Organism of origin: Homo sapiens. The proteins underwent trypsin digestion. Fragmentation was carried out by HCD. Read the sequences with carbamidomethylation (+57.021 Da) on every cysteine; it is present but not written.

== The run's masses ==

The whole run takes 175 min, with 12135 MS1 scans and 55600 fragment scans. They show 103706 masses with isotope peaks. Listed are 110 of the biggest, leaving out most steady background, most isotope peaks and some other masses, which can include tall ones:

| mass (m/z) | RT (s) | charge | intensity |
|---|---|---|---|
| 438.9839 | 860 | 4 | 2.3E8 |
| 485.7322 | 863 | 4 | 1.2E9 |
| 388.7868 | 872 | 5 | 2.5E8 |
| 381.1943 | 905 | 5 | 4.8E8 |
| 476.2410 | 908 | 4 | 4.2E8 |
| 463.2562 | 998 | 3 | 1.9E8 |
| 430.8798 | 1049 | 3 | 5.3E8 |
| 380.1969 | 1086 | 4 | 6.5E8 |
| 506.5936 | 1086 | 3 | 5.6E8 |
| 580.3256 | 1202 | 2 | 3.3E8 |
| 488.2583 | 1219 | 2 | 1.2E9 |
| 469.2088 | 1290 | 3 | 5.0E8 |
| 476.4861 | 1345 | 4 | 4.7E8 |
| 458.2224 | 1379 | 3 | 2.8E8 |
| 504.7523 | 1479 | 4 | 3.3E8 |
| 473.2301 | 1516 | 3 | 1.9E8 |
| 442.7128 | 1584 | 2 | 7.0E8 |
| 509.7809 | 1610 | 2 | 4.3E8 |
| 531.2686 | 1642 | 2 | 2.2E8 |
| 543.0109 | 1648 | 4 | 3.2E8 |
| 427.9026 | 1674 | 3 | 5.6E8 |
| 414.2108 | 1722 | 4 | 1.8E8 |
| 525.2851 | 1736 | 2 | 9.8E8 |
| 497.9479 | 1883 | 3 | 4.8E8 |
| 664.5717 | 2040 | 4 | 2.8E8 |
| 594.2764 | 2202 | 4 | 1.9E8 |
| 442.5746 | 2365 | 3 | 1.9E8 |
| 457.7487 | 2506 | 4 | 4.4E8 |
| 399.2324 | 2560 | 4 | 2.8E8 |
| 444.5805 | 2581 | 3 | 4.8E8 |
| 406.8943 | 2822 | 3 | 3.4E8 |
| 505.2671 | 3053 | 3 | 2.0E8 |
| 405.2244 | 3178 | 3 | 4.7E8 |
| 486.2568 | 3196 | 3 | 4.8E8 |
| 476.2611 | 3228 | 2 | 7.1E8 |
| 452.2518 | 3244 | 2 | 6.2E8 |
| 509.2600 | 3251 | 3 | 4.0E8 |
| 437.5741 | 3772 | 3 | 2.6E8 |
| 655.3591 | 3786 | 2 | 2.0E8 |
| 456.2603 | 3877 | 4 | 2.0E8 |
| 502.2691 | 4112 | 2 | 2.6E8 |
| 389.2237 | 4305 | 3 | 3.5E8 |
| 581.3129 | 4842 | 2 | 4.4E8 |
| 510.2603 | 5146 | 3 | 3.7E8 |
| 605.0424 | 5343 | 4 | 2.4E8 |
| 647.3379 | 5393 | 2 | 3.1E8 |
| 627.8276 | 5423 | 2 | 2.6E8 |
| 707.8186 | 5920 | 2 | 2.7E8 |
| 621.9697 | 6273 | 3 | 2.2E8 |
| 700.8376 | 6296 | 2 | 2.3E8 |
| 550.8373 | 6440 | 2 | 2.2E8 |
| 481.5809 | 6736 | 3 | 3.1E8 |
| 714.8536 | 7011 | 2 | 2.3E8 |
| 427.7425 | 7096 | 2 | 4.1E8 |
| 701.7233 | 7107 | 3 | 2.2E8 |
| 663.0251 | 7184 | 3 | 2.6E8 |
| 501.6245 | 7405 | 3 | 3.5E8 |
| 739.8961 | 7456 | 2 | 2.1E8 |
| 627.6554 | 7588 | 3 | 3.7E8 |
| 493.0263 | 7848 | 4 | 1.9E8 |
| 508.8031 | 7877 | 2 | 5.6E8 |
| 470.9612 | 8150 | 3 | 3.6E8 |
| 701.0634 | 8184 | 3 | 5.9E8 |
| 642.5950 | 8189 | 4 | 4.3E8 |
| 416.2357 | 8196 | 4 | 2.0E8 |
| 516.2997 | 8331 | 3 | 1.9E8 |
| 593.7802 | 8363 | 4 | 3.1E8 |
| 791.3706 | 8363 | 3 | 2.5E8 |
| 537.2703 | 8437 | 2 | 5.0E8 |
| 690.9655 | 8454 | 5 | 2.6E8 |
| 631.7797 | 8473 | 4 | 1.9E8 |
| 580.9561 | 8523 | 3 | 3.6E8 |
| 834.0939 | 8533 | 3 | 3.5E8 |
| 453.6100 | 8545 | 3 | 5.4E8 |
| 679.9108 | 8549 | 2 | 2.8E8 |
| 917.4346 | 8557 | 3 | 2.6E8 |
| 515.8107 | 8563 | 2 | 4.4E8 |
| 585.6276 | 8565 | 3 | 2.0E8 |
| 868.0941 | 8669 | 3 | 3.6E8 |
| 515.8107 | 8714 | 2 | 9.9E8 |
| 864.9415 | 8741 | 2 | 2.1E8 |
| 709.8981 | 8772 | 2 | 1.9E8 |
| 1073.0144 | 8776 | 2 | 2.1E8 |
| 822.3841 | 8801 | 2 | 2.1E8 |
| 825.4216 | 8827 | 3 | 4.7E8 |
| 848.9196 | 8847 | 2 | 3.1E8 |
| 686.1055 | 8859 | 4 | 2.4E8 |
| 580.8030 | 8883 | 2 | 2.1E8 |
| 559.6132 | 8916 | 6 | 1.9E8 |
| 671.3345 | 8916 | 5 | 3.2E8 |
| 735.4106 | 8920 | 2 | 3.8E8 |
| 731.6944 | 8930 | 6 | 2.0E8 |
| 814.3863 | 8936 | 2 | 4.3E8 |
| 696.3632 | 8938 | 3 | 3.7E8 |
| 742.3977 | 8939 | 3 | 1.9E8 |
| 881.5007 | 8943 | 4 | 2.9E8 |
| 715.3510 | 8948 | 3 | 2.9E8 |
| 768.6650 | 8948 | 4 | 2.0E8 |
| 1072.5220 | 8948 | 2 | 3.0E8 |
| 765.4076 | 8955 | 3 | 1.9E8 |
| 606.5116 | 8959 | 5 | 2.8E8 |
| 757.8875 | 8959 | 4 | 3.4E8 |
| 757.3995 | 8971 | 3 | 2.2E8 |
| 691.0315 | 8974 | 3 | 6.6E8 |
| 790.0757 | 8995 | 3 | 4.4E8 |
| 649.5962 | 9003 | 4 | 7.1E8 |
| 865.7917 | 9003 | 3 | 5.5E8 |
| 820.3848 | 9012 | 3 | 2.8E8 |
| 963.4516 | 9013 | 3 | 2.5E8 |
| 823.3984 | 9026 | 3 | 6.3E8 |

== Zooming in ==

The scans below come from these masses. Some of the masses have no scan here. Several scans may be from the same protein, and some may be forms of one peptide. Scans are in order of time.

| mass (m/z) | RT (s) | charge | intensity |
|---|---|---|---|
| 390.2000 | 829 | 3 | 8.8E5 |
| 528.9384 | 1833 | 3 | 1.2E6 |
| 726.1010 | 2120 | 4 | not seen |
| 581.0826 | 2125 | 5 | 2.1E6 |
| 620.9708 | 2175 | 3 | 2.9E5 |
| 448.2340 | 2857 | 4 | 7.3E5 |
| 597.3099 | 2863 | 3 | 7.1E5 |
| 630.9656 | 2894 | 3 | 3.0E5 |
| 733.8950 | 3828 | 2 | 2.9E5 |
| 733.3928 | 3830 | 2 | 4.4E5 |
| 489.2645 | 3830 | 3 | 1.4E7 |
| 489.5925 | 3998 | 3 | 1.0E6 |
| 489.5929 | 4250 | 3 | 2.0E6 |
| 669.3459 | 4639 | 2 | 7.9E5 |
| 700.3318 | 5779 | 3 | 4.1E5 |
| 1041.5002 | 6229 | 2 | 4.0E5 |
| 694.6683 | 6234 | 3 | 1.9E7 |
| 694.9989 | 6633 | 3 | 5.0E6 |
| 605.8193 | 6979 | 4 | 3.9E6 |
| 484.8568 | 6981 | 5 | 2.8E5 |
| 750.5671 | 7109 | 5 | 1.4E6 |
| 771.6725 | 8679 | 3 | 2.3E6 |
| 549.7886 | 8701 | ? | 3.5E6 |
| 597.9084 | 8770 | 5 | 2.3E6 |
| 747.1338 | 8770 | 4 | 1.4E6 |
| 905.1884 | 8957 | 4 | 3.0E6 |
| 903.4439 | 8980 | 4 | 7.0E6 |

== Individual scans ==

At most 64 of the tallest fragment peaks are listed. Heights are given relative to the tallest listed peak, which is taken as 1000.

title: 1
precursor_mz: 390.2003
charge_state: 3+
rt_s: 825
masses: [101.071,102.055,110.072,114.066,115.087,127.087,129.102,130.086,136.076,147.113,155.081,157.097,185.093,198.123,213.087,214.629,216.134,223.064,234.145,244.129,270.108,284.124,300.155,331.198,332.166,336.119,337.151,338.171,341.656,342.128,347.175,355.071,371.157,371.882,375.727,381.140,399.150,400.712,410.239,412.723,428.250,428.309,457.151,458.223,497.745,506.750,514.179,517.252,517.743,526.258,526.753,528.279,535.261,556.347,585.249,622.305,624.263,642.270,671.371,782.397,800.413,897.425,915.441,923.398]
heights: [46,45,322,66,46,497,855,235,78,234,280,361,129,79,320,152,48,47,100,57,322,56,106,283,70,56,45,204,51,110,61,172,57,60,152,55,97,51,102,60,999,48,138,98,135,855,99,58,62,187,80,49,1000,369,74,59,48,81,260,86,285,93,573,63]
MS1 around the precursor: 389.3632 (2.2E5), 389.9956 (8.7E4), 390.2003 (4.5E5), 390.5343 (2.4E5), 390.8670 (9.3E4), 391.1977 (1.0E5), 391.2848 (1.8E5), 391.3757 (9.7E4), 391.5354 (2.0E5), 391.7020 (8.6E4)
Peptide: VGPDEDKPPSK
Confidence: 0.99
Peak assignments:
147.113	y1
234.145	y2
331.198	y3
428.250	y4
214.629	y4++
556.347	y5
671.371	y6
800.413	y7
400.712	y7++
915.441	y8
458.223	y8++
506.750	y9++
338.171	y9+++
535.261	y10++
157.097	b2
130.086	y1-NH3
216.134	y2-H2O
410.239	y4-H2O
782.397	y7-H2O
897.425	y8-H2O
497.745	y9-H2O++
526.258	y10-H2O++
526.753	y10-NH3++
129.102	a2
127.087	internal GP-CO
155.081	internal GP
185.093	internal PS
213.087	internal PD
244.129	internal DK
270.108	internal GPD
342.128	internal PDE
399.150	internal GPDE
585.249	internal PDEDK
102.055	imm(E)

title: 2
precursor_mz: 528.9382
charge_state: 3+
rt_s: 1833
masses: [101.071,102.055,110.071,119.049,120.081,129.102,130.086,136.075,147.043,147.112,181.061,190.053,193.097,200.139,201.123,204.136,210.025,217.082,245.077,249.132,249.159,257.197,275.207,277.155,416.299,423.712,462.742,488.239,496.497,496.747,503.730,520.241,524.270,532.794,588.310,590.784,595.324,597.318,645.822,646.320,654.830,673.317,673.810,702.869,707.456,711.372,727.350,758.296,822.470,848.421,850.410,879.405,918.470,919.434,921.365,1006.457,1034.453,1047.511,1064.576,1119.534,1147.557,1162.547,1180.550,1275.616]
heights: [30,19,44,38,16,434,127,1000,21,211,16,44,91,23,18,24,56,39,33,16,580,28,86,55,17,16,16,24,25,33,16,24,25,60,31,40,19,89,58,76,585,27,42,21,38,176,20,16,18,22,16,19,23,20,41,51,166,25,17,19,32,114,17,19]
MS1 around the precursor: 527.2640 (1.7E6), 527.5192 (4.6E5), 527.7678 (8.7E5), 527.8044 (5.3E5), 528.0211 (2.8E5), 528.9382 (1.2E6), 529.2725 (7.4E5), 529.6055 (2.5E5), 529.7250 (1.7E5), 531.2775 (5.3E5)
Peptide: YIDENQDRYIKK
Confidence: 0.99
Peak assignments:
147.112	y1
275.207	y2
707.456	y5
1064.576	y8
532.794	y8++
597.318	y9++
654.830	y10++
711.372	y11++
277.155	b2
1034.453	b8
129.102	y1-H2O
130.086	y1-NH3
257.197	y2-H2O
588.310	y9-H2O++
645.822	y10-H2O++
646.320	y10-NH3++
249.159	a2
1006.457	a8
217.082	internal DE-CO
245.077	internal DE
101.071	imm(Q)
102.055	imm(E)
136.075	imm(Y)

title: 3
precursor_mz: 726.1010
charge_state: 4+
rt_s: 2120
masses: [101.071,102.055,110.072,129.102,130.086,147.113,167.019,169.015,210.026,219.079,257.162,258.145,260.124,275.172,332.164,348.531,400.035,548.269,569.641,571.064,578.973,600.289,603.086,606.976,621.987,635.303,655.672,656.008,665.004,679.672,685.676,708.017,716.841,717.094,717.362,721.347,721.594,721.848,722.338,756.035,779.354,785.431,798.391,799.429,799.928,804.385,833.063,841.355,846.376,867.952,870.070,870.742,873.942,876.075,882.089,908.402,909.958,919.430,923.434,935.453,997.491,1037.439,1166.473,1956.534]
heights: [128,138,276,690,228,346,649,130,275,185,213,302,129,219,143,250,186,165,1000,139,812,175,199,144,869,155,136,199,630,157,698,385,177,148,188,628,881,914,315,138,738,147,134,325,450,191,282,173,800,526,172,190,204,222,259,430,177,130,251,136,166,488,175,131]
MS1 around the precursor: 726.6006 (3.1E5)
Peptide: MSRTSPADGKPRLSLHEEEGSSGSEQK picked at isotope +1
Confidence: 0.99
Peak assignments:
147.113	y1
275.172	y2
548.269	y5
635.303	y6
722.338	y7
779.354	y8
908.402	y9
1037.439	y10
1166.473	y11
935.453	y17++
685.676	y19+++
219.079	b2
846.376	b8
799.429	b15++
867.952	b16++
578.973	b16+++
621.987	b17+++
665.004	b18+++
708.017	b19+++
756.035	b21+++
833.063	b24+++
876.075	b25+++
129.102	y1-H2O
130.086	y1-NH3
257.162	y2-H2O
258.145	y2-NH3
721.347	precursor-H2O++++
721.594	precursor-NH3++++
101.071	imm(Q)
102.055	imm(E)
110.072	imm(H)
721.848	precursor-NH3++++ isotope
799.928	b15++ isotope

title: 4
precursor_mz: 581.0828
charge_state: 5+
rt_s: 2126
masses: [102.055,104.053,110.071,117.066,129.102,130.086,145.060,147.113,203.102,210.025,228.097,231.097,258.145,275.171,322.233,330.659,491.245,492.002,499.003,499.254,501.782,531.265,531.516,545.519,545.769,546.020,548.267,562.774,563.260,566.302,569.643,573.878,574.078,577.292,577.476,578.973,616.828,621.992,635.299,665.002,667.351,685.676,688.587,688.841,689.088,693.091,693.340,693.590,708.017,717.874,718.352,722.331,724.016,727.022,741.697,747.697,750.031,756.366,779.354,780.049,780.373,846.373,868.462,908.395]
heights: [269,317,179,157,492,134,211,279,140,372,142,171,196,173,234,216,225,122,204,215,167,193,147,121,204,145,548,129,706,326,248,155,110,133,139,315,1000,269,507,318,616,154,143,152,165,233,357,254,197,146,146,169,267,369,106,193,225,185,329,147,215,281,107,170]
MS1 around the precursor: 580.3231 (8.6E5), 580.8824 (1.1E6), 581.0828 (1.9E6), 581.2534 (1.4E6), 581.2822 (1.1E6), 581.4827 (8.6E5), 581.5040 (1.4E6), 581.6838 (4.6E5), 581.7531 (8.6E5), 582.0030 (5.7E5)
Peptide: MSRTSPADGKPRLSLHEEEGSSGSEQK picked at isotope +1
Confidence: 0.99
Peak assignments:
147.113	y1
275.171	y2
491.245	y4
548.267	y5
635.299	y6
722.331	y7
779.354	y8
908.395	y9
685.676	y19+++
724.016	y20+++
747.697	y21+++
780.049	y22+++
563.260	b5
330.659	b6++
846.373	b8
578.973	b16+++
621.992	b17+++
665.002	b18+++
708.017	b19+++
727.022	b20+++
129.102	y1-H2O
130.086	y1-NH3
258.145	y2-NH3
577.476	precursor-NH3^5
117.066	internal GS-CO
145.060	internal GS
102.055	imm(E)
104.053	imm(M)
110.071	imm(H)

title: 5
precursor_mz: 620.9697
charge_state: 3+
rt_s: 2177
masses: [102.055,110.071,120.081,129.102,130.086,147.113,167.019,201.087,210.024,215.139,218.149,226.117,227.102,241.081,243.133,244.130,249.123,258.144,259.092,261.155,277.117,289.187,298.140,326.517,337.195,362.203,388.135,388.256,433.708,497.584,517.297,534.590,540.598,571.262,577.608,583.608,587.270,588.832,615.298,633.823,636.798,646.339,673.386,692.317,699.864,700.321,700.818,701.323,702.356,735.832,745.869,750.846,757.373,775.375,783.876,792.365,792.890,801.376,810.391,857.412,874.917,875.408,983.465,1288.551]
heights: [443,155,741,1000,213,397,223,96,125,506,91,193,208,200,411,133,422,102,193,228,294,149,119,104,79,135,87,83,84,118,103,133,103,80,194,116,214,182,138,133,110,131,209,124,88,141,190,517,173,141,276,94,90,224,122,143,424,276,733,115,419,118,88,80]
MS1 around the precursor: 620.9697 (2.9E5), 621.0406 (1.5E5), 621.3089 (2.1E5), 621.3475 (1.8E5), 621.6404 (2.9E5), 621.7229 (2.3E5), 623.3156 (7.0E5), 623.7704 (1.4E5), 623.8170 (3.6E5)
Peptide: FEAN(+0.98)GSHTEITPEAKTK
Confidence: 0.85
Peak assignments:
147.113	y1
673.386	y6
337.195	y6++
699.864	y13++
757.373	y14++
792.890	y15++
857.412	y16++
277.117	b2
129.102	y1-H2O
130.086	y1-NH3
783.876	y15-H2O++
249.123	a2
615.298	precursor-NH3+++
298.140	internal PEA
102.055	imm(E)
110.071	imm(H)
120.081	imm(F)

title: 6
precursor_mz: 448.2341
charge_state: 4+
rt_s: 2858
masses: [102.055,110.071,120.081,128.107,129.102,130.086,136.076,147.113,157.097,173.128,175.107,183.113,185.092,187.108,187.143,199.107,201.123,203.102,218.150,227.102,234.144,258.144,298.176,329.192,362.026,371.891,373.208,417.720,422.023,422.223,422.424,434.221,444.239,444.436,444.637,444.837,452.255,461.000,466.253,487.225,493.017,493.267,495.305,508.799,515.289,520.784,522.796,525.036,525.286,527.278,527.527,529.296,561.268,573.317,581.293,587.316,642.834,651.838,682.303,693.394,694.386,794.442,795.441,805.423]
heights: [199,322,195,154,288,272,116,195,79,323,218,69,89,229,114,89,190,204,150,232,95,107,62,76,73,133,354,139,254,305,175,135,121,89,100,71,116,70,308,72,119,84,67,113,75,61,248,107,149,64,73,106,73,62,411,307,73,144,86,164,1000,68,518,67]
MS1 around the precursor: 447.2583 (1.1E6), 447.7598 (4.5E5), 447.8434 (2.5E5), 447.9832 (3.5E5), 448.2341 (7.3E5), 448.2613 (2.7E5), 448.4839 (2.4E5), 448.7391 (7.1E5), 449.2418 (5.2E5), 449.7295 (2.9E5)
Peptide: SGPKERIYLEENPEK picked at isotope +1
Confidence: 0.90
Peak assignments:
147.113	y1
373.208	y3
187.108	y3++
466.253	b8++
522.796	b9++
587.316	b10++
651.838	b11++
129.102	y1-H2O
130.086	y1-NH3
258.144	y2-H2O
642.834	b11-H2O++
102.055	imm(E)
136.076	imm(Y)

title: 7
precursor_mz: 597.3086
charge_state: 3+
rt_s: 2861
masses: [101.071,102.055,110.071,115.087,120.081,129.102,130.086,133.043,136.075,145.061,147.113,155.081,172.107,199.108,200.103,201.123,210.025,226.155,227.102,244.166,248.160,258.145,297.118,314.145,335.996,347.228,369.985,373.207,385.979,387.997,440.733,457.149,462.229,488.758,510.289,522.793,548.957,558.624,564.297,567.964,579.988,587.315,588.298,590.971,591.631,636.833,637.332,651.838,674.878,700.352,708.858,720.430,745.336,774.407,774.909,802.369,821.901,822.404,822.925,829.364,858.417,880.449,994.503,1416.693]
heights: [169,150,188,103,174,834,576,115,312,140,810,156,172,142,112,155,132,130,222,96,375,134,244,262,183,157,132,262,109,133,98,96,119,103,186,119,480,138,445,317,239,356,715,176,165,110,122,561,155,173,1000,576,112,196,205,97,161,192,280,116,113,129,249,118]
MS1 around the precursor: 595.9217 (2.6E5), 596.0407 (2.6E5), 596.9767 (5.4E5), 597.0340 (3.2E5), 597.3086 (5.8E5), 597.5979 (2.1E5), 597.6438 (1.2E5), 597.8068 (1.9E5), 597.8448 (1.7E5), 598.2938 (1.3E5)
Peptide: SGPKERIYLEENPEK picked at isotope +1
Confidence: 0.99
Peak assignments:
147.113	y1
373.207	y3
745.336	y6
858.417	y7
774.407	y12++
822.925	y13++
548.957	y13+++
567.964	y14+++
145.061	b2
522.793	b9++
587.315	b10++
651.838	b11++
708.858	b12++
821.901	b14++
129.102	y1-H2O
130.086	y1-NH3
258.145	y2-H2O
636.833	y10-H2O++
700.352	b12-NH3++
590.971	precursor-H2O+++
102.055	imm(E)
136.075	imm(Y)
637.332	y10-H2O++ isotope
774.909	y12++ isotope
822.404	b14++ isotope

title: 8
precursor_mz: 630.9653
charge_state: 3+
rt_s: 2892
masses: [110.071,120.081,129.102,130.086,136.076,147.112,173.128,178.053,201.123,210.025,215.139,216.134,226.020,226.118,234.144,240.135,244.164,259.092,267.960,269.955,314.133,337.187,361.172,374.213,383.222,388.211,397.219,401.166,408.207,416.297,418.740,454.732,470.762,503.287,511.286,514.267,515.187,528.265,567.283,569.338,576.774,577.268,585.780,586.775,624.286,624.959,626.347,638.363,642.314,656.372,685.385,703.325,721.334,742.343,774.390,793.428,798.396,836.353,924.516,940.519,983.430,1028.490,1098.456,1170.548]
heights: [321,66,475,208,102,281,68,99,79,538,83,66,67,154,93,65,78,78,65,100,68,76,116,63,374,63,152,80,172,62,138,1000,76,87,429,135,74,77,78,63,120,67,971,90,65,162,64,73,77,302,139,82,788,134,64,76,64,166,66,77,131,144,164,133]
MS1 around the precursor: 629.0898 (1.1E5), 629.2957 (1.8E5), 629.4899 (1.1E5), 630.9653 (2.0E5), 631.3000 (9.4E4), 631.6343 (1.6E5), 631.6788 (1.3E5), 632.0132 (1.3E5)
Peptide: VERIASHDFDPTDSSSK
Confidence: 0.99
Peak assignments:
147.112	y1
234.144	y2
408.207	y4
624.286	y6
721.334	y7
361.172	y7++
836.353	y8
983.430	y9
1098.456	y10
569.338	b5
656.372	b6
793.428	b7
397.219	b7++
454.732	b8++
528.265	b9++
1170.548	b10
585.780	b10++
742.343	b13++
129.102	y1-H2O
130.086	y1-NH3
216.134	y2-H2O
703.325	y7-H2O
638.363	b6-H2O
388.211	b7-H2O++
576.774	b10-H2O++
577.268	b10-NH3++
201.123	a2
624.959	precursor-H2O+++
314.133	internal DPT
401.166	internal PTDS
515.187	internal HDFD
110.071	imm(H)
120.081	imm(F)

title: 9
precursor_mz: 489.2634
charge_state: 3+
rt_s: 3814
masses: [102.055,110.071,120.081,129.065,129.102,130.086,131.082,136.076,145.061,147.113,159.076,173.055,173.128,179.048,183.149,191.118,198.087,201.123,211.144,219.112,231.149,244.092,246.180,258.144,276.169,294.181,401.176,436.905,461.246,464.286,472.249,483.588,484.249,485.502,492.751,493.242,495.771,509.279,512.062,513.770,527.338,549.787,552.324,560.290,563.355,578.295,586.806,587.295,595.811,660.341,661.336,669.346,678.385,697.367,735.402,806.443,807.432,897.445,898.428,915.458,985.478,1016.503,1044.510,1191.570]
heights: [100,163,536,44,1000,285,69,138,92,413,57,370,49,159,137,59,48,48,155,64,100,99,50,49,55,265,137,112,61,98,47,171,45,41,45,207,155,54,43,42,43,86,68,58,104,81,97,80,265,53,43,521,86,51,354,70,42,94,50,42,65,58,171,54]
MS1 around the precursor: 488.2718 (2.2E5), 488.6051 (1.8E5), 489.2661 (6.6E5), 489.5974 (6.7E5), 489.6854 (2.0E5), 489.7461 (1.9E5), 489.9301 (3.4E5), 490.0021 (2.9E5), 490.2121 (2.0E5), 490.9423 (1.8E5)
Peptide: KFAELRSPNEFK
Confidence: 0.99
Peak assignments:
147.113	y1
294.181	y2
495.771	y8++
560.290	y9++
595.811	y10++
669.346	y11++
276.169	b2
586.806	b10++
660.341	b11++
129.102	y1-H2O
130.086	y1-NH3
587.295	y10-NH3++
513.770	b9-NH3++
578.295	b10-NH3++
483.588	precursor-NH3+++
102.055	imm(E)
120.081	imm(F)

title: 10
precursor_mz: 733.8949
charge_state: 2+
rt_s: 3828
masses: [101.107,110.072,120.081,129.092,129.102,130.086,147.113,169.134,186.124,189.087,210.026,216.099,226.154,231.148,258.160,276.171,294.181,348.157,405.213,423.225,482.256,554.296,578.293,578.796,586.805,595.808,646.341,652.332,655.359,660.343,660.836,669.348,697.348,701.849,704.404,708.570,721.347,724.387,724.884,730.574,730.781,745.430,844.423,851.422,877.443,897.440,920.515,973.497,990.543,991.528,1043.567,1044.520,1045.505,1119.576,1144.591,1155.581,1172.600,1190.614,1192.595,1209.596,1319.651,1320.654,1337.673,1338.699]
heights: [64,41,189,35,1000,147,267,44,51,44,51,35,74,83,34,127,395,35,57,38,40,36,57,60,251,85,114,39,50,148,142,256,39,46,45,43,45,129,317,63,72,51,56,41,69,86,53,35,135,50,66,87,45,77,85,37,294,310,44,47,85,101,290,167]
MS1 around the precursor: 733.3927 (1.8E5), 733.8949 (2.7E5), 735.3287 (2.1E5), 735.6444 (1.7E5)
Peptide: KFAELRSPNEFK picked at isotope +1
Confidence: 0.99
Peak assignments:
147.113	y1
294.181	y2
423.225	y3
721.347	y6
877.443	y7
990.543	y8
1119.576	y9
1190.614	y10
595.808	y10++
1337.673	y11
669.348	y11++
276.171	b2
745.430	b6
1043.567	b9
1172.600	b10
586.805	b10++
1319.651	b11
660.343	b11++
129.102	y1-H2O
130.086	y1-NH3
405.213	y3-H2O
973.497	y8-NH3
1320.654	y11-NH3
660.836	y11-NH3++
258.160	b2-H2O
1155.581	b10-NH3
578.293	b10-NH3++
101.107	a1
724.387	precursor-H2O++
724.884	precursor-NH3++
348.157	internal FAE
120.081	imm(F)
578.796	b10-NH3++ isotope

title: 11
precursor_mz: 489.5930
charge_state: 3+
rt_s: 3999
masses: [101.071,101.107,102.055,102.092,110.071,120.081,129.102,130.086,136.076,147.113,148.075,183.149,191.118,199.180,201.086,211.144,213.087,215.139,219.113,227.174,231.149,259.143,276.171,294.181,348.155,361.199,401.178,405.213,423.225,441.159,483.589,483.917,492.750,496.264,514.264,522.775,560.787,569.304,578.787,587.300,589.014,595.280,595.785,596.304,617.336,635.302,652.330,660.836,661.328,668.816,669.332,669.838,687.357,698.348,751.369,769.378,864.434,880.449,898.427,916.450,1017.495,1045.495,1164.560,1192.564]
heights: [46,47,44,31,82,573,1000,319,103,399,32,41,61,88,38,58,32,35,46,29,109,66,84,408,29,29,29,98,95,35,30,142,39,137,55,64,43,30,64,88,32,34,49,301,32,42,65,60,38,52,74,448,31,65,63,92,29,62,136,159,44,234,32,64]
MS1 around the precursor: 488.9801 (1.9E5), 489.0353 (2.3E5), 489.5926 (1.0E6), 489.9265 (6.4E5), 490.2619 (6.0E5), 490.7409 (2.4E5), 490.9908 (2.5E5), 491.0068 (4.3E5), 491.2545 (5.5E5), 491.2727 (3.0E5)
Compared with scan 9, this peptide measures about 0.99 Da heavier. The peaks in common include that scan's b2, y1 and y2. Shifted by that mass, divided by the ion's charge: scan 9's b10++ to 587.300, b11++ to 660.836, y8++ to 496.264, y9++ to 560.787, y10++ to 596.304.
Peptide: KFAELRSPN(+0.98)EFK
Confidence: 0.98
Peak assignments:
147.113	y1
294.181	y2
423.225	y3
635.302	y5
496.264	y8++
560.787	y9++
596.304	y10++
669.838	y11++
276.171	b2
522.775	b9++
587.300	b10++
660.836	b11++
129.102	y1-H2O
130.086	y1-NH3
405.213	y3-H2O
661.328	y11-NH3++
259.143	b2-NH3
514.264	b9-NH3++
578.787	b10-NH3++
101.107	a1
483.589	precursor-H2O+++
483.917	precursor-NH3+++
191.118	internal FA-CO
201.086	internal AE
213.087	internal PN(+0.98)
219.113	internal FA
348.155	internal FAE
102.055	imm(E)
120.081	imm(F)

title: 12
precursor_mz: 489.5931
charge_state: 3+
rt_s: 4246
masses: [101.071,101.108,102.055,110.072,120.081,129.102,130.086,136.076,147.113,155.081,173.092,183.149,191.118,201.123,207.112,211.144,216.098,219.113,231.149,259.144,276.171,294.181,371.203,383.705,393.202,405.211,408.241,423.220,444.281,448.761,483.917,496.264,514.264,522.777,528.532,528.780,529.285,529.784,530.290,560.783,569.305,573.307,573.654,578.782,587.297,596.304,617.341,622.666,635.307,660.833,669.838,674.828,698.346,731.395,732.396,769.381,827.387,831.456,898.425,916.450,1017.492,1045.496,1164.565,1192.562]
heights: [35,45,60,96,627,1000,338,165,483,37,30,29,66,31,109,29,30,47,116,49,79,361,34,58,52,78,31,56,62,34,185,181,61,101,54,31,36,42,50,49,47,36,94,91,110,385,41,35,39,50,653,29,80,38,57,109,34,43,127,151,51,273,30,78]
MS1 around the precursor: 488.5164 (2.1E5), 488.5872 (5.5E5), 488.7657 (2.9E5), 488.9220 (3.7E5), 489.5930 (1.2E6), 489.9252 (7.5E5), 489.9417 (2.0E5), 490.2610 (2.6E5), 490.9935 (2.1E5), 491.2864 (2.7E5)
Same precursor as scan 11, but 4 min later. Shared peaks include scan 11's y1, y2, y3, y5, y8++, y9++, y10++ and y11++.
Peptide: KFAELRSPN(+0.98)EFK
Confidence: 0.98
Peak assignments:
147.113	y1
294.181	y2
423.220	y3
635.307	y5
496.264	y8++
560.783	y9++
596.304	y10++
669.838	y11++
276.171	b2
522.777	b9++
587.297	b10++
660.833	b11++
129.102	y1-H2O
130.086	y1-NH3
405.211	y3-H2O
259.144	b2-NH3
514.264	b9-NH3++
578.782	b10-NH3++
101.108	a1
483.917	precursor-NH3+++
191.118	internal FA-CO
219.113	internal FA
102.055	imm(E)
120.081	imm(F)

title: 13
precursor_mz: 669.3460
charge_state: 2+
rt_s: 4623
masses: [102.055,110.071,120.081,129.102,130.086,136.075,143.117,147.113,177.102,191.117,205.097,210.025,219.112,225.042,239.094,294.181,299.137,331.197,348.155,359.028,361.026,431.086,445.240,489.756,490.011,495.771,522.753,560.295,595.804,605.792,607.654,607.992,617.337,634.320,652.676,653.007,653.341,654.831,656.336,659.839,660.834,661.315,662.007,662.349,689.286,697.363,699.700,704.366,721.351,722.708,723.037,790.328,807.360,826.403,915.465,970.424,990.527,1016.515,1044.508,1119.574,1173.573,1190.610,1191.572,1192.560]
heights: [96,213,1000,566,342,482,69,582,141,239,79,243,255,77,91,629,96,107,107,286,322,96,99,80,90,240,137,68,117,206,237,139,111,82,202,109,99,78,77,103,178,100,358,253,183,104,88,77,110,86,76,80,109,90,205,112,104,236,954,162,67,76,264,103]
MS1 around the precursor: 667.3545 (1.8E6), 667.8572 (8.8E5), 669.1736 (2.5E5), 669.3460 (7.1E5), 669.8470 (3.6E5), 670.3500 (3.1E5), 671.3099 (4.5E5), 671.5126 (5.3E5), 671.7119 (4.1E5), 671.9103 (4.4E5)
Against scan 9, the neutral mass is about 128.09 Da lighter. Shared peaks include that scan's y1, y2, y8++, y9++ and y10++. Moved by the same mass, divided by the ion's charge: that scan's b10++ to 522.753 (b9++ here).
Peptide: FAELRSPNEFK
Confidence: 0.99
Peak assignments:
147.113	y1
294.181	y2
634.320	y5
721.351	y6
990.527	y8
495.771	y8++
1119.574	y9
560.295	y9++
1190.610	y10
595.804	y10++
219.112	b2
348.155	b3
617.337	b5
704.366	b6
915.465	b8
1044.508	b9
522.753	b9++
1191.572	b10
129.102	y1-H2O
130.086	y1-NH3
1173.573	b10-H2O
191.117	a2
1016.515	a9
660.834	precursor-NH3++
102.055	imm(E)
120.081	imm(F)

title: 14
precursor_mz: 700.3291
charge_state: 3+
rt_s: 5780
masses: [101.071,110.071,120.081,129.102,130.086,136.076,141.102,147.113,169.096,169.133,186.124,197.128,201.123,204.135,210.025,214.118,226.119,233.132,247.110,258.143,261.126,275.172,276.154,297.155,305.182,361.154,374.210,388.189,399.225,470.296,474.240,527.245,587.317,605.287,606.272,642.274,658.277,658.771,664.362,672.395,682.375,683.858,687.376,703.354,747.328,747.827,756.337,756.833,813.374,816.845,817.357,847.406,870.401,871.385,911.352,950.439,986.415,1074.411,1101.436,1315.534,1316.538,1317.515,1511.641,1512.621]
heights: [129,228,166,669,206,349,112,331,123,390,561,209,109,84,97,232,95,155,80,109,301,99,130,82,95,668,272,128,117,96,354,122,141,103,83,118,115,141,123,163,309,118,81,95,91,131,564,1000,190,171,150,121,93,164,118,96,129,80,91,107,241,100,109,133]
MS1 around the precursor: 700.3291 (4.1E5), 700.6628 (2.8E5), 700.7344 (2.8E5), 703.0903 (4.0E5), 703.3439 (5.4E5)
Peptide: NVM(+15.99)LLPVGSADDGAHSQN(+0.98)EK
Confidence: 0.90
Competing matches: NVM(+15.99)LLPVGSADDGAHSQ(+0.98)NEK - 0.05
Peak assignments (top candidate):
147.113	y1
276.154	y2
606.272	y5
871.385	y8
986.415	y9
1101.436	y10
1316.538	y13
658.771	y13++
756.833	y15++
813.374	y16++
214.118	b2
361.154	b3
474.240	b4
587.317	b5
129.102	y1-H2O
130.086	y1-NH3
258.143	y2-H2O
747.827	y15-H2O++
297.155	b3-CH4SO
186.124	a2
169.133	internal PV-CO
197.128	internal PV
233.132	internal M(+15.99)L-CO
247.110	internal VM(+15.99)
261.126	internal M(+15.99)L
374.210	internal M(+15.99)LL
527.245	internal PVGSAD
101.071	imm(Q)
110.071	imm(H)

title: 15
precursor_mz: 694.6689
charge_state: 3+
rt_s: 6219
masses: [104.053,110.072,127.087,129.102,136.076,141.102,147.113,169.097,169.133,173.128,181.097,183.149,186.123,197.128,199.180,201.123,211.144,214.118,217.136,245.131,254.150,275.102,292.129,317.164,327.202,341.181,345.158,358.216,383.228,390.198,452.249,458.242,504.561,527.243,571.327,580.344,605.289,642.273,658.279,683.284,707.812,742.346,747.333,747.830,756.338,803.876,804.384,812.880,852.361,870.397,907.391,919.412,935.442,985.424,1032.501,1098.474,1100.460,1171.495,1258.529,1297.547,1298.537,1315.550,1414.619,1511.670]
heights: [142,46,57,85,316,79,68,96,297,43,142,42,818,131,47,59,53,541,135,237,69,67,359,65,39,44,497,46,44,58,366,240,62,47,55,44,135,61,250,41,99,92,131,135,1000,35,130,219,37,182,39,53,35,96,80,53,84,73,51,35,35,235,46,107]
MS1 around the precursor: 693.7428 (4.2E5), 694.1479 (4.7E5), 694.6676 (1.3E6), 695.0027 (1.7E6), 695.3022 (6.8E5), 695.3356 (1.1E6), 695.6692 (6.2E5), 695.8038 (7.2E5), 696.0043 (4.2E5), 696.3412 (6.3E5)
Peptide: NVMLLPVGSADDGAHSQNEK
Confidence: 0.99
Peak assignments:
147.113	y1
390.198	y3
605.289	y5
742.346	y6
870.397	y8
985.424	y9
1100.460	y10
1171.495	y11
1258.529	y12
1315.550	y13
658.279	y13++
1414.619	y14
707.812	y14++
1511.670	y15
756.338	y15++
812.880	y16++
214.118	b2
345.158	b3
458.242	b4
571.327	b5
129.102	y1-H2O
1297.547	y13-H2O
747.333	y15-H2O++
747.830	y15-NH3++
803.876	y16-H2O++
186.123	a2
317.164	a3
169.133	internal PV-CO
183.149	internal LP-CO
197.128	internal PV
211.144	internal LP
217.136	internal ML-CO
245.131	internal ML
254.150	internal PVG
341.181	internal PVGS
358.216	internal MLL
527.243	internal PVGSAD
104.053	imm(M)
110.072	imm(H)

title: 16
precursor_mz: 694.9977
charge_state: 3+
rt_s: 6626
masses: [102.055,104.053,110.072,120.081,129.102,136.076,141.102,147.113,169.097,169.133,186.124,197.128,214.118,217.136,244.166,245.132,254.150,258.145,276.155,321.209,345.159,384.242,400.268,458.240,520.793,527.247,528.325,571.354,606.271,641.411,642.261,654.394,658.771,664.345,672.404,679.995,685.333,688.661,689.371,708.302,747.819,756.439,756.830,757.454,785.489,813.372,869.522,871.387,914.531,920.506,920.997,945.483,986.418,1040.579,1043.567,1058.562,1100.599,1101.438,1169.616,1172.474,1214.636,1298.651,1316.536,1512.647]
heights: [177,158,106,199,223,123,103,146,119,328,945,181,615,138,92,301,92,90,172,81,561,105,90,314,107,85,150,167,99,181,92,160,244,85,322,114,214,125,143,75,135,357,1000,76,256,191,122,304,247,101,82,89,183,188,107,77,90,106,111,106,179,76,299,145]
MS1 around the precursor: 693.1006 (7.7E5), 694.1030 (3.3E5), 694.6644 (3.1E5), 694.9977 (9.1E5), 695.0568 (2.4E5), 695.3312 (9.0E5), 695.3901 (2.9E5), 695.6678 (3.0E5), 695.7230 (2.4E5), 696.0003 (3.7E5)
Against scan 15, the neutral mass is about 0.99 Da heavier. Recurring here: that scan's b2, b3, b4 and y1. Shifted by that mass: that scan's y5 to 606.271, y8 to 871.387, y9 to 986.418, y10 to 1101.438, y11 to 1172.474.
Peptide: NVMLLPVGSADDGAHSQN(+0.98)EK
Confidence: 0.90
Competing matches: NVMLLPVGSADDGAHSQ(+0.98)NEK - 0.05
Peak assignments (top candidate):
147.113	y1
276.155	y2
606.271	y5
871.387	y8
986.418	y9
1101.438	y10
1172.474	y11
1316.536	y13
658.771	y13++
708.302	y14++
1512.647	y15
756.830	y15++
813.372	y16++
214.118	b2
345.159	b3
458.240	b4
129.102	y1-H2O
258.145	y2-H2O
747.819	y15-H2O++
186.124	a2
169.133	internal PV-CO
197.128	internal PV
217.136	internal ML-CO
245.132	internal ML
254.150	internal PVG
527.247	internal PVGSAD
102.055	imm(E)
104.053	imm(M)
110.072	imm(H)

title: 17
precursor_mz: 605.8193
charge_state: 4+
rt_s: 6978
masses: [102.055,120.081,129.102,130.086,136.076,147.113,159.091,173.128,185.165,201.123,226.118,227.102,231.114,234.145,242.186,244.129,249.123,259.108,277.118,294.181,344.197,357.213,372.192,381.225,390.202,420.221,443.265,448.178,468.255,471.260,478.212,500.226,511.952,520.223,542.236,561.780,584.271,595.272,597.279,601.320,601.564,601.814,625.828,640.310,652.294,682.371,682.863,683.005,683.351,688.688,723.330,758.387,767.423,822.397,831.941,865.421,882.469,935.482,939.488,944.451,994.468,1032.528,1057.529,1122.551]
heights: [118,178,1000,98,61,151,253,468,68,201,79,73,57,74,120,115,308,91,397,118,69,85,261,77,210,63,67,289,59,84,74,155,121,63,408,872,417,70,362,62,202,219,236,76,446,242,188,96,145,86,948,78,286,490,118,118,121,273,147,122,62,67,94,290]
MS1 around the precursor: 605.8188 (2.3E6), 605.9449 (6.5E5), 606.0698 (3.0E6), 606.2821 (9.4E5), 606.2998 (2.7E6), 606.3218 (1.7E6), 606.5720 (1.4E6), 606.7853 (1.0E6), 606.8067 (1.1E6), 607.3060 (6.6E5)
Peptide: KDIWNTEGILKPADRSFSQSK
Confidence: 0.99
Peak assignments:
147.113	y1
234.145	y2
420.221	y7++
1122.551	y10
561.780	y10++
625.828	y11++
682.371	y12++
767.423	y14++
511.952	y14+++
831.941	y15++
882.469	y16++
939.488	y17++
1032.528	y18++
688.688	y18+++
244.129	b2
357.213	b3
758.387	b6
944.451	b8
1057.529	b9
129.102	y1-H2O
130.086	y1-NH3
344.197	y3-H2O
226.118	b2-H2O
227.102	b2-NH3
640.310	b5-NH3
601.320	precursor-H2O++++
601.564	precursor-NH3++++
102.055	imm(E)
120.081	imm(F)
159.091	imm(W)
601.814	precursor-NH3++++ isotope
Probably co-isolated: EFLVAGGEDFK/2 at m/z 606.30, with b2 277.118, y2 294.181, b3 390.202, y5 595.272, y6 652.294, y7 723.330, y8 822.397, y9 935.482

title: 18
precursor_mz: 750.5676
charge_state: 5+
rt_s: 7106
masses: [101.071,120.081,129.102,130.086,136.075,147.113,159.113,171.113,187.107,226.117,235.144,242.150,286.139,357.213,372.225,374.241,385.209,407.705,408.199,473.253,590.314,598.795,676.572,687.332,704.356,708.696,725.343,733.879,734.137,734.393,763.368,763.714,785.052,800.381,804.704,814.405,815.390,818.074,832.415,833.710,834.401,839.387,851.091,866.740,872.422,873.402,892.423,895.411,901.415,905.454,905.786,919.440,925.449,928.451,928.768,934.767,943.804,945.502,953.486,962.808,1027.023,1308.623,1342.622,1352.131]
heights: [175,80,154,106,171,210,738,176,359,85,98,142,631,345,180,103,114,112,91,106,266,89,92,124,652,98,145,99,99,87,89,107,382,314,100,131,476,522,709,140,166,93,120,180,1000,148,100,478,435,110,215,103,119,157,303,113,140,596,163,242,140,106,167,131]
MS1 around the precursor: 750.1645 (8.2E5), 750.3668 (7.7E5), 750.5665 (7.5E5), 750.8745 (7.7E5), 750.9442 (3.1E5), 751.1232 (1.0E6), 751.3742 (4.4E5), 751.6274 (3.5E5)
Peptide: SVQEDWQHFPRYRTASQGPQTDSVIQNSENIK picked at isotope +3
Confidence: 0.85
Peak assignments:
147.113	y1
374.241	y3
590.314	y5
704.356	y6
832.415	y7
945.502	y8
473.253	y8++
187.107	b2
725.343	b18+++
800.381	b20+++
901.415	b23+++
129.102	y1-H2O
130.086	y1-NH3
357.213	y3-NH3
687.332	y6-NH3
814.405	y7-H2O
815.390	y7-NH3
407.705	y7-H2O++
408.199	y7-NH3++
1342.622	b23-H2O++
159.113	a2
226.117	internal PQ
242.150	internal IQ
101.071	imm(Q)
120.081	imm(F)
136.075	imm(Y)

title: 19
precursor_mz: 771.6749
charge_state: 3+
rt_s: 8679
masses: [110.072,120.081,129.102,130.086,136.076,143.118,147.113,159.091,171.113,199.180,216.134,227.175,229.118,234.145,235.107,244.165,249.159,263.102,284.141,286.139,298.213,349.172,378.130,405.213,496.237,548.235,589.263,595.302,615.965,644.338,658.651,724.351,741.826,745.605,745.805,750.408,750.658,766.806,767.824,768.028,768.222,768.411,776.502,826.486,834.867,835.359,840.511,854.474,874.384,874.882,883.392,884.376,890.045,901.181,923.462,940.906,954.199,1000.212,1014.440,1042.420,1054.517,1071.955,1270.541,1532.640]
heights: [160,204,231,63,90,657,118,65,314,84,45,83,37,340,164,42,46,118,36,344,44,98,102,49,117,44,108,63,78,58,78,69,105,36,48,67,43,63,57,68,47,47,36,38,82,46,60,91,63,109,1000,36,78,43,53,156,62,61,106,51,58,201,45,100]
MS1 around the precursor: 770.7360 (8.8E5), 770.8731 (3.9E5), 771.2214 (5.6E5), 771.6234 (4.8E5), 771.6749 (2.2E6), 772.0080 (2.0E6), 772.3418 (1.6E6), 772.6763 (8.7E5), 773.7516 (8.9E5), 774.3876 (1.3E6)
Peptide: GLDFDPWSNNRGDDEVFDSK
Confidence: 0.99
Peak assignments:
147.113	y1
234.145	y2
349.172	y3
496.237	y4
595.302	y5
724.351	y6
741.826	y13++
834.867	y14++
883.392	y15++
940.906	y16++
1014.440	y17++
1071.955	y18++
171.113	b2
286.139	b3
548.235	b5
129.102	y1-H2O
130.086	y1-NH3
216.134	y2-H2O
874.384	y15-H2O++
874.882	y15-NH3++
143.118	a2
229.118	internal LD
235.107	internal DF-CO
263.102	internal DF
284.141	internal PW
378.130	internal DFD
120.081	imm(F)
159.091	imm(W)

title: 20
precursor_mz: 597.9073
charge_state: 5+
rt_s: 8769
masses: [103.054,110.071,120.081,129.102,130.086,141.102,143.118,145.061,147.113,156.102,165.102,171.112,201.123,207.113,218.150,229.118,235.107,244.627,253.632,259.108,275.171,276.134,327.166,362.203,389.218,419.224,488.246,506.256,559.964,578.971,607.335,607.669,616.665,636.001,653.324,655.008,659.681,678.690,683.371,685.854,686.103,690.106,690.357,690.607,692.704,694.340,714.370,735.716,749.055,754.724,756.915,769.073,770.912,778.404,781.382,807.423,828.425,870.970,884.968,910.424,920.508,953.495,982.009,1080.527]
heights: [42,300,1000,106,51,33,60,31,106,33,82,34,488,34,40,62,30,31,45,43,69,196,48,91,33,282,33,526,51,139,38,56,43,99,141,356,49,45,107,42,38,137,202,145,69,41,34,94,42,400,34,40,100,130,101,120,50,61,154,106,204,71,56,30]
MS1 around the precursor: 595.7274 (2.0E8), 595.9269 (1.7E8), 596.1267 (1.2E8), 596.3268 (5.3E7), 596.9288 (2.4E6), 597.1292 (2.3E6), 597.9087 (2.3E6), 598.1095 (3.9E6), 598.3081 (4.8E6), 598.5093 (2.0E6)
Peptide: DILMHRWRYPSLSLHGIEGAFSGSGAK
Confidence: 0.99
Peak assignments:
147.113	y1
218.150	y2
275.171	y3
362.203	y4
419.224	y5
506.256	y6
253.632	y6++
653.324	y7
327.166	y7++
781.382	y9
910.424	y10
1080.527	y12
678.690	y20+++
229.118	b2
828.425	b13++
884.968	b14++
953.495	b15++
636.001	b15+++
982.009	b16++
655.008	b16+++
692.704	b17+++
735.716	b18+++
754.724	b19+++
778.404	b20+++
129.102	y1-H2O
130.086	y1-NH3
488.246	y6-H2O
244.627	y6-H2O++
201.123	a2
143.118	internal GI-CO
145.061	internal SG
171.112	internal GI
207.113	internal FS-CO
235.107	internal FS
276.134	internal GAF
110.071	imm(H)
120.081	imm(F)

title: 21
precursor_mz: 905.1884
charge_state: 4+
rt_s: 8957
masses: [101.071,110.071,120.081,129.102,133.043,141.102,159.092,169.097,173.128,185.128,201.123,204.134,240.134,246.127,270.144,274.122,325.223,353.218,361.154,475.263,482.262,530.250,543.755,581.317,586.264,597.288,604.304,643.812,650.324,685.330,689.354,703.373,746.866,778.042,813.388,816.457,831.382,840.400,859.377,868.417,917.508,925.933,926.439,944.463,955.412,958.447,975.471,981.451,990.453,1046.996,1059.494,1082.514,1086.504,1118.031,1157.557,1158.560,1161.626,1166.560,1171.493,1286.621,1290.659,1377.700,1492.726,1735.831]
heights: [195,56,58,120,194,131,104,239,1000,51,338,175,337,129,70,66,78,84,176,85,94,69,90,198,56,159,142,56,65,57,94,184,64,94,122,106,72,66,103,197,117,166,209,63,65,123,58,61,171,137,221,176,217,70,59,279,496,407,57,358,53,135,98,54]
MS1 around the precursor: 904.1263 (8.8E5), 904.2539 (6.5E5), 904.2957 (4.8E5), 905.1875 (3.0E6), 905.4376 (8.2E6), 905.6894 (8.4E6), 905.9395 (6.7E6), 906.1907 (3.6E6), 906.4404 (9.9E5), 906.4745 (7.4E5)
Peptide: TVCIYGHLDVQPAALEDGWDSEPFTLVERDGK
Confidence: 0.99
Peak assignments:
204.134	y2
475.263	y4
159.092	y4+++
604.304	y5
703.373	y6
816.457	y7
917.508	y8
1161.626	y10
581.317	y10++
1290.659	y11
1377.700	y12
689.354	y12++
1492.726	y13
746.866	y13++
1735.831	y15
868.417	y15++
925.933	y16++
990.453	y17++
1046.996	y18++
1082.514	y19++
1118.031	y20++
1166.560	y21++
778.042	y21+++
975.471	y26+++
201.123	b2
361.154	b3
831.382	b7
944.463	b8
1059.494	b9
530.250	b9++
1158.560	b10
1286.621	b11
643.812	b11++
129.102	y1-H2O
981.451	y17-H2O++
1157.557	y21-H2O++
173.128	a2
141.102	internal PA-CO
169.097	internal PA
185.128	internal AL
240.134	internal PAA
246.127	internal CI-CO
274.122	internal CI
353.218	internal PAAL
482.262	internal PAALE
597.288	internal PAALED
101.071	imm(Q)
110.071	imm(H)
120.081	imm(F)
133.043	imm(C(cam))
926.439	y16++ isotope

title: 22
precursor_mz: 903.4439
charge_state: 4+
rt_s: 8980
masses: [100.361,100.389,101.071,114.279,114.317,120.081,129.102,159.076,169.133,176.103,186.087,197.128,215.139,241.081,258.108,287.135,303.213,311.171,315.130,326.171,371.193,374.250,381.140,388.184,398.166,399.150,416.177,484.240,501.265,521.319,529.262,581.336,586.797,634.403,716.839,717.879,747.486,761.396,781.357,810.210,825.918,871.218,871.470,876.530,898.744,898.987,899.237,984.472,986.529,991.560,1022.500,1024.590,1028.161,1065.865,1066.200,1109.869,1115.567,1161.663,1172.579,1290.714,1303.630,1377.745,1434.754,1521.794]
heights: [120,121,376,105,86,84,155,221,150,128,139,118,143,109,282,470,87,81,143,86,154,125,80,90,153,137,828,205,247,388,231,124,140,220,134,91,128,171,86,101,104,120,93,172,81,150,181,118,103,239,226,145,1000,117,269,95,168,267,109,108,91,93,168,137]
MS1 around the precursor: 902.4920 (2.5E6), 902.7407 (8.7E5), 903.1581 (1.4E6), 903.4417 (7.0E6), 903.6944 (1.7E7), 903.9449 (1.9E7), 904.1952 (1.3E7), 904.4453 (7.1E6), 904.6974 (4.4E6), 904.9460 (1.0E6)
Peptide: TGQEIPVNVRFCLEGMEESGSEGLDELIFARK
Confidence: 0.99
Peak assignments:
303.213	y2
374.250	y3
521.319	y4
634.403	y5
747.486	y6
876.530	y7
991.560	y8
1161.663	y10
581.336	y10++
1290.714	y11
1377.745	y12
1434.754	y13
717.879	y13++
1521.794	y14
761.396	y14++
825.918	y15++
984.472	y18++
1028.161	y27+++
1065.865	y28+++
159.076	b2
287.135	b3
416.177	b4
529.262	b5
129.102	y1-H2O
398.166	b4-H2O
399.150	b4-NH3
388.184	a4
501.265	a5
169.133	internal PV-CO
186.087	internal GQ
197.128	internal PV
258.108	internal QE
311.171	internal PVN
315.130	internal GQE
371.193	internal QEI
101.071	imm(Q)
120.081	imm(F)
1066.200	y28+++ isotope

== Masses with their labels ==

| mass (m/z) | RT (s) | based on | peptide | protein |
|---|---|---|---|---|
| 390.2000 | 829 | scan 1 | VGPDEDKPPSK | ANK3 |
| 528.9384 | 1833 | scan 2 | YIDENQDRYIKK | CNDP2 |
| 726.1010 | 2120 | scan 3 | MSRTSPADGKPRLSLHEEEGSSGSEQK picked at isotope +1 | ANK3 |
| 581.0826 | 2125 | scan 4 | MSRTSPADGKPRLSLHEEEGSSGSEQK picked at isotope +1 | ANK3 |
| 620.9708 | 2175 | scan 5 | FEAN(+0.98)GSHTEITPEAKTK | ANK3 |
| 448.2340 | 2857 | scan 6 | SGPKERIYLEENPEK picked at isotope +1 | ARHGEF12 |
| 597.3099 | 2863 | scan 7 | SGPKERIYLEENPEK picked at isotope +1 | ARHGEF12 |
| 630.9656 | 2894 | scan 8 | VERIASHDFDPTDSSSK | ARHGEF12 |
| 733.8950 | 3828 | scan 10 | KFAELRSPNEFK picked at isotope +1 | CNDP2 |
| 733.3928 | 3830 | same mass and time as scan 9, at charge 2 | KFAELRSPNEFK | CNDP2 |
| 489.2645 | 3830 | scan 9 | KFAELRSPNEFK | CNDP2 |
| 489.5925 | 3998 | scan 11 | KFAELRSPN(+0.98)EFK | CNDP2 |
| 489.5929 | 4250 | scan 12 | KFAELRSPN(+0.98)EFK | CNDP2 |
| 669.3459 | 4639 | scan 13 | FAELRSPNEFK | CNDP2 |
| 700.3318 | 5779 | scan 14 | NVM(+15.99)LLPVGSADDGAHSQN(+0.98)EK (site uncertain) | CNDP2 |
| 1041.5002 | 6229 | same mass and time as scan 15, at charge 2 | NVMLLPVGSADDGAHSQNEK | CNDP2 |
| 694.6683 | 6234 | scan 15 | NVMLLPVGSADDGAHSQNEK | CNDP2 |
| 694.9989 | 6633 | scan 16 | NVMLLPVGSADDGAHSQN(+0.98)EK (site uncertain) | CNDP2 |
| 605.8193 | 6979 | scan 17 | KDIWNTEGILKPADRSFSQSK | ANK3 |
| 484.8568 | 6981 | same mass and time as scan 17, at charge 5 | KDIWNTEGILKPADRSFSQSK | ANK3 |
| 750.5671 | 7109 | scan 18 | SVQEDWQHFPRYRTASQGPQTDSVIQNSENIK picked at isotope +3 | ARHGEF12 |
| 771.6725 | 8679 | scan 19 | GLDFDPWSNNRGDDEVFDSK | ANK3 |
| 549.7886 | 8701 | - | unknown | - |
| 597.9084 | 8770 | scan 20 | DILMHRWRYPSLSLHGIEGAFSGSGAK | CNDP2 |
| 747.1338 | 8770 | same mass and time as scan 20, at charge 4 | DILMHRWRYPSLSLHGIEGAFSGSGAK | CNDP2 |
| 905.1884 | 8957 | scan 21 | TVCIYGHLDVQPAALEDGWDSEPFTLVERDGK | CNDP2 |
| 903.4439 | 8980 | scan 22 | TGQEIPVNVRFCLEGMEESGSEGLDELIFARK | CNDP2 |

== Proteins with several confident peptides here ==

- Scans 1, 3, 4, 5, 17 and 19: 5 peptides of Ankyrin-3 (ANK3, Q12955). These scans cover residues 3443-3463, 3473-3483, 3539-3558, 4248-4264 and 4329-4355 of its 4377 residues.
- Scans 2, 9, 10, 11, 12, 13, 14, 15, 16, 20, 21 and 22: 7 peptides of Cytosolic non-specific dipeptidase (CNDP2, Q96KP4). These scans cover residues 10-21, 93-124, 150-181, 303-329, 364-375 and 431-450 of its 475 residues.
- Scans 6, 7, 8 and 18: 3 peptides of Rho guanine nucleotide exchange factor 12 (ARHGEF12, Q9NZN5). These scans cover residues 36-52, 312-326 and 1273-1304 of its 1544 residues.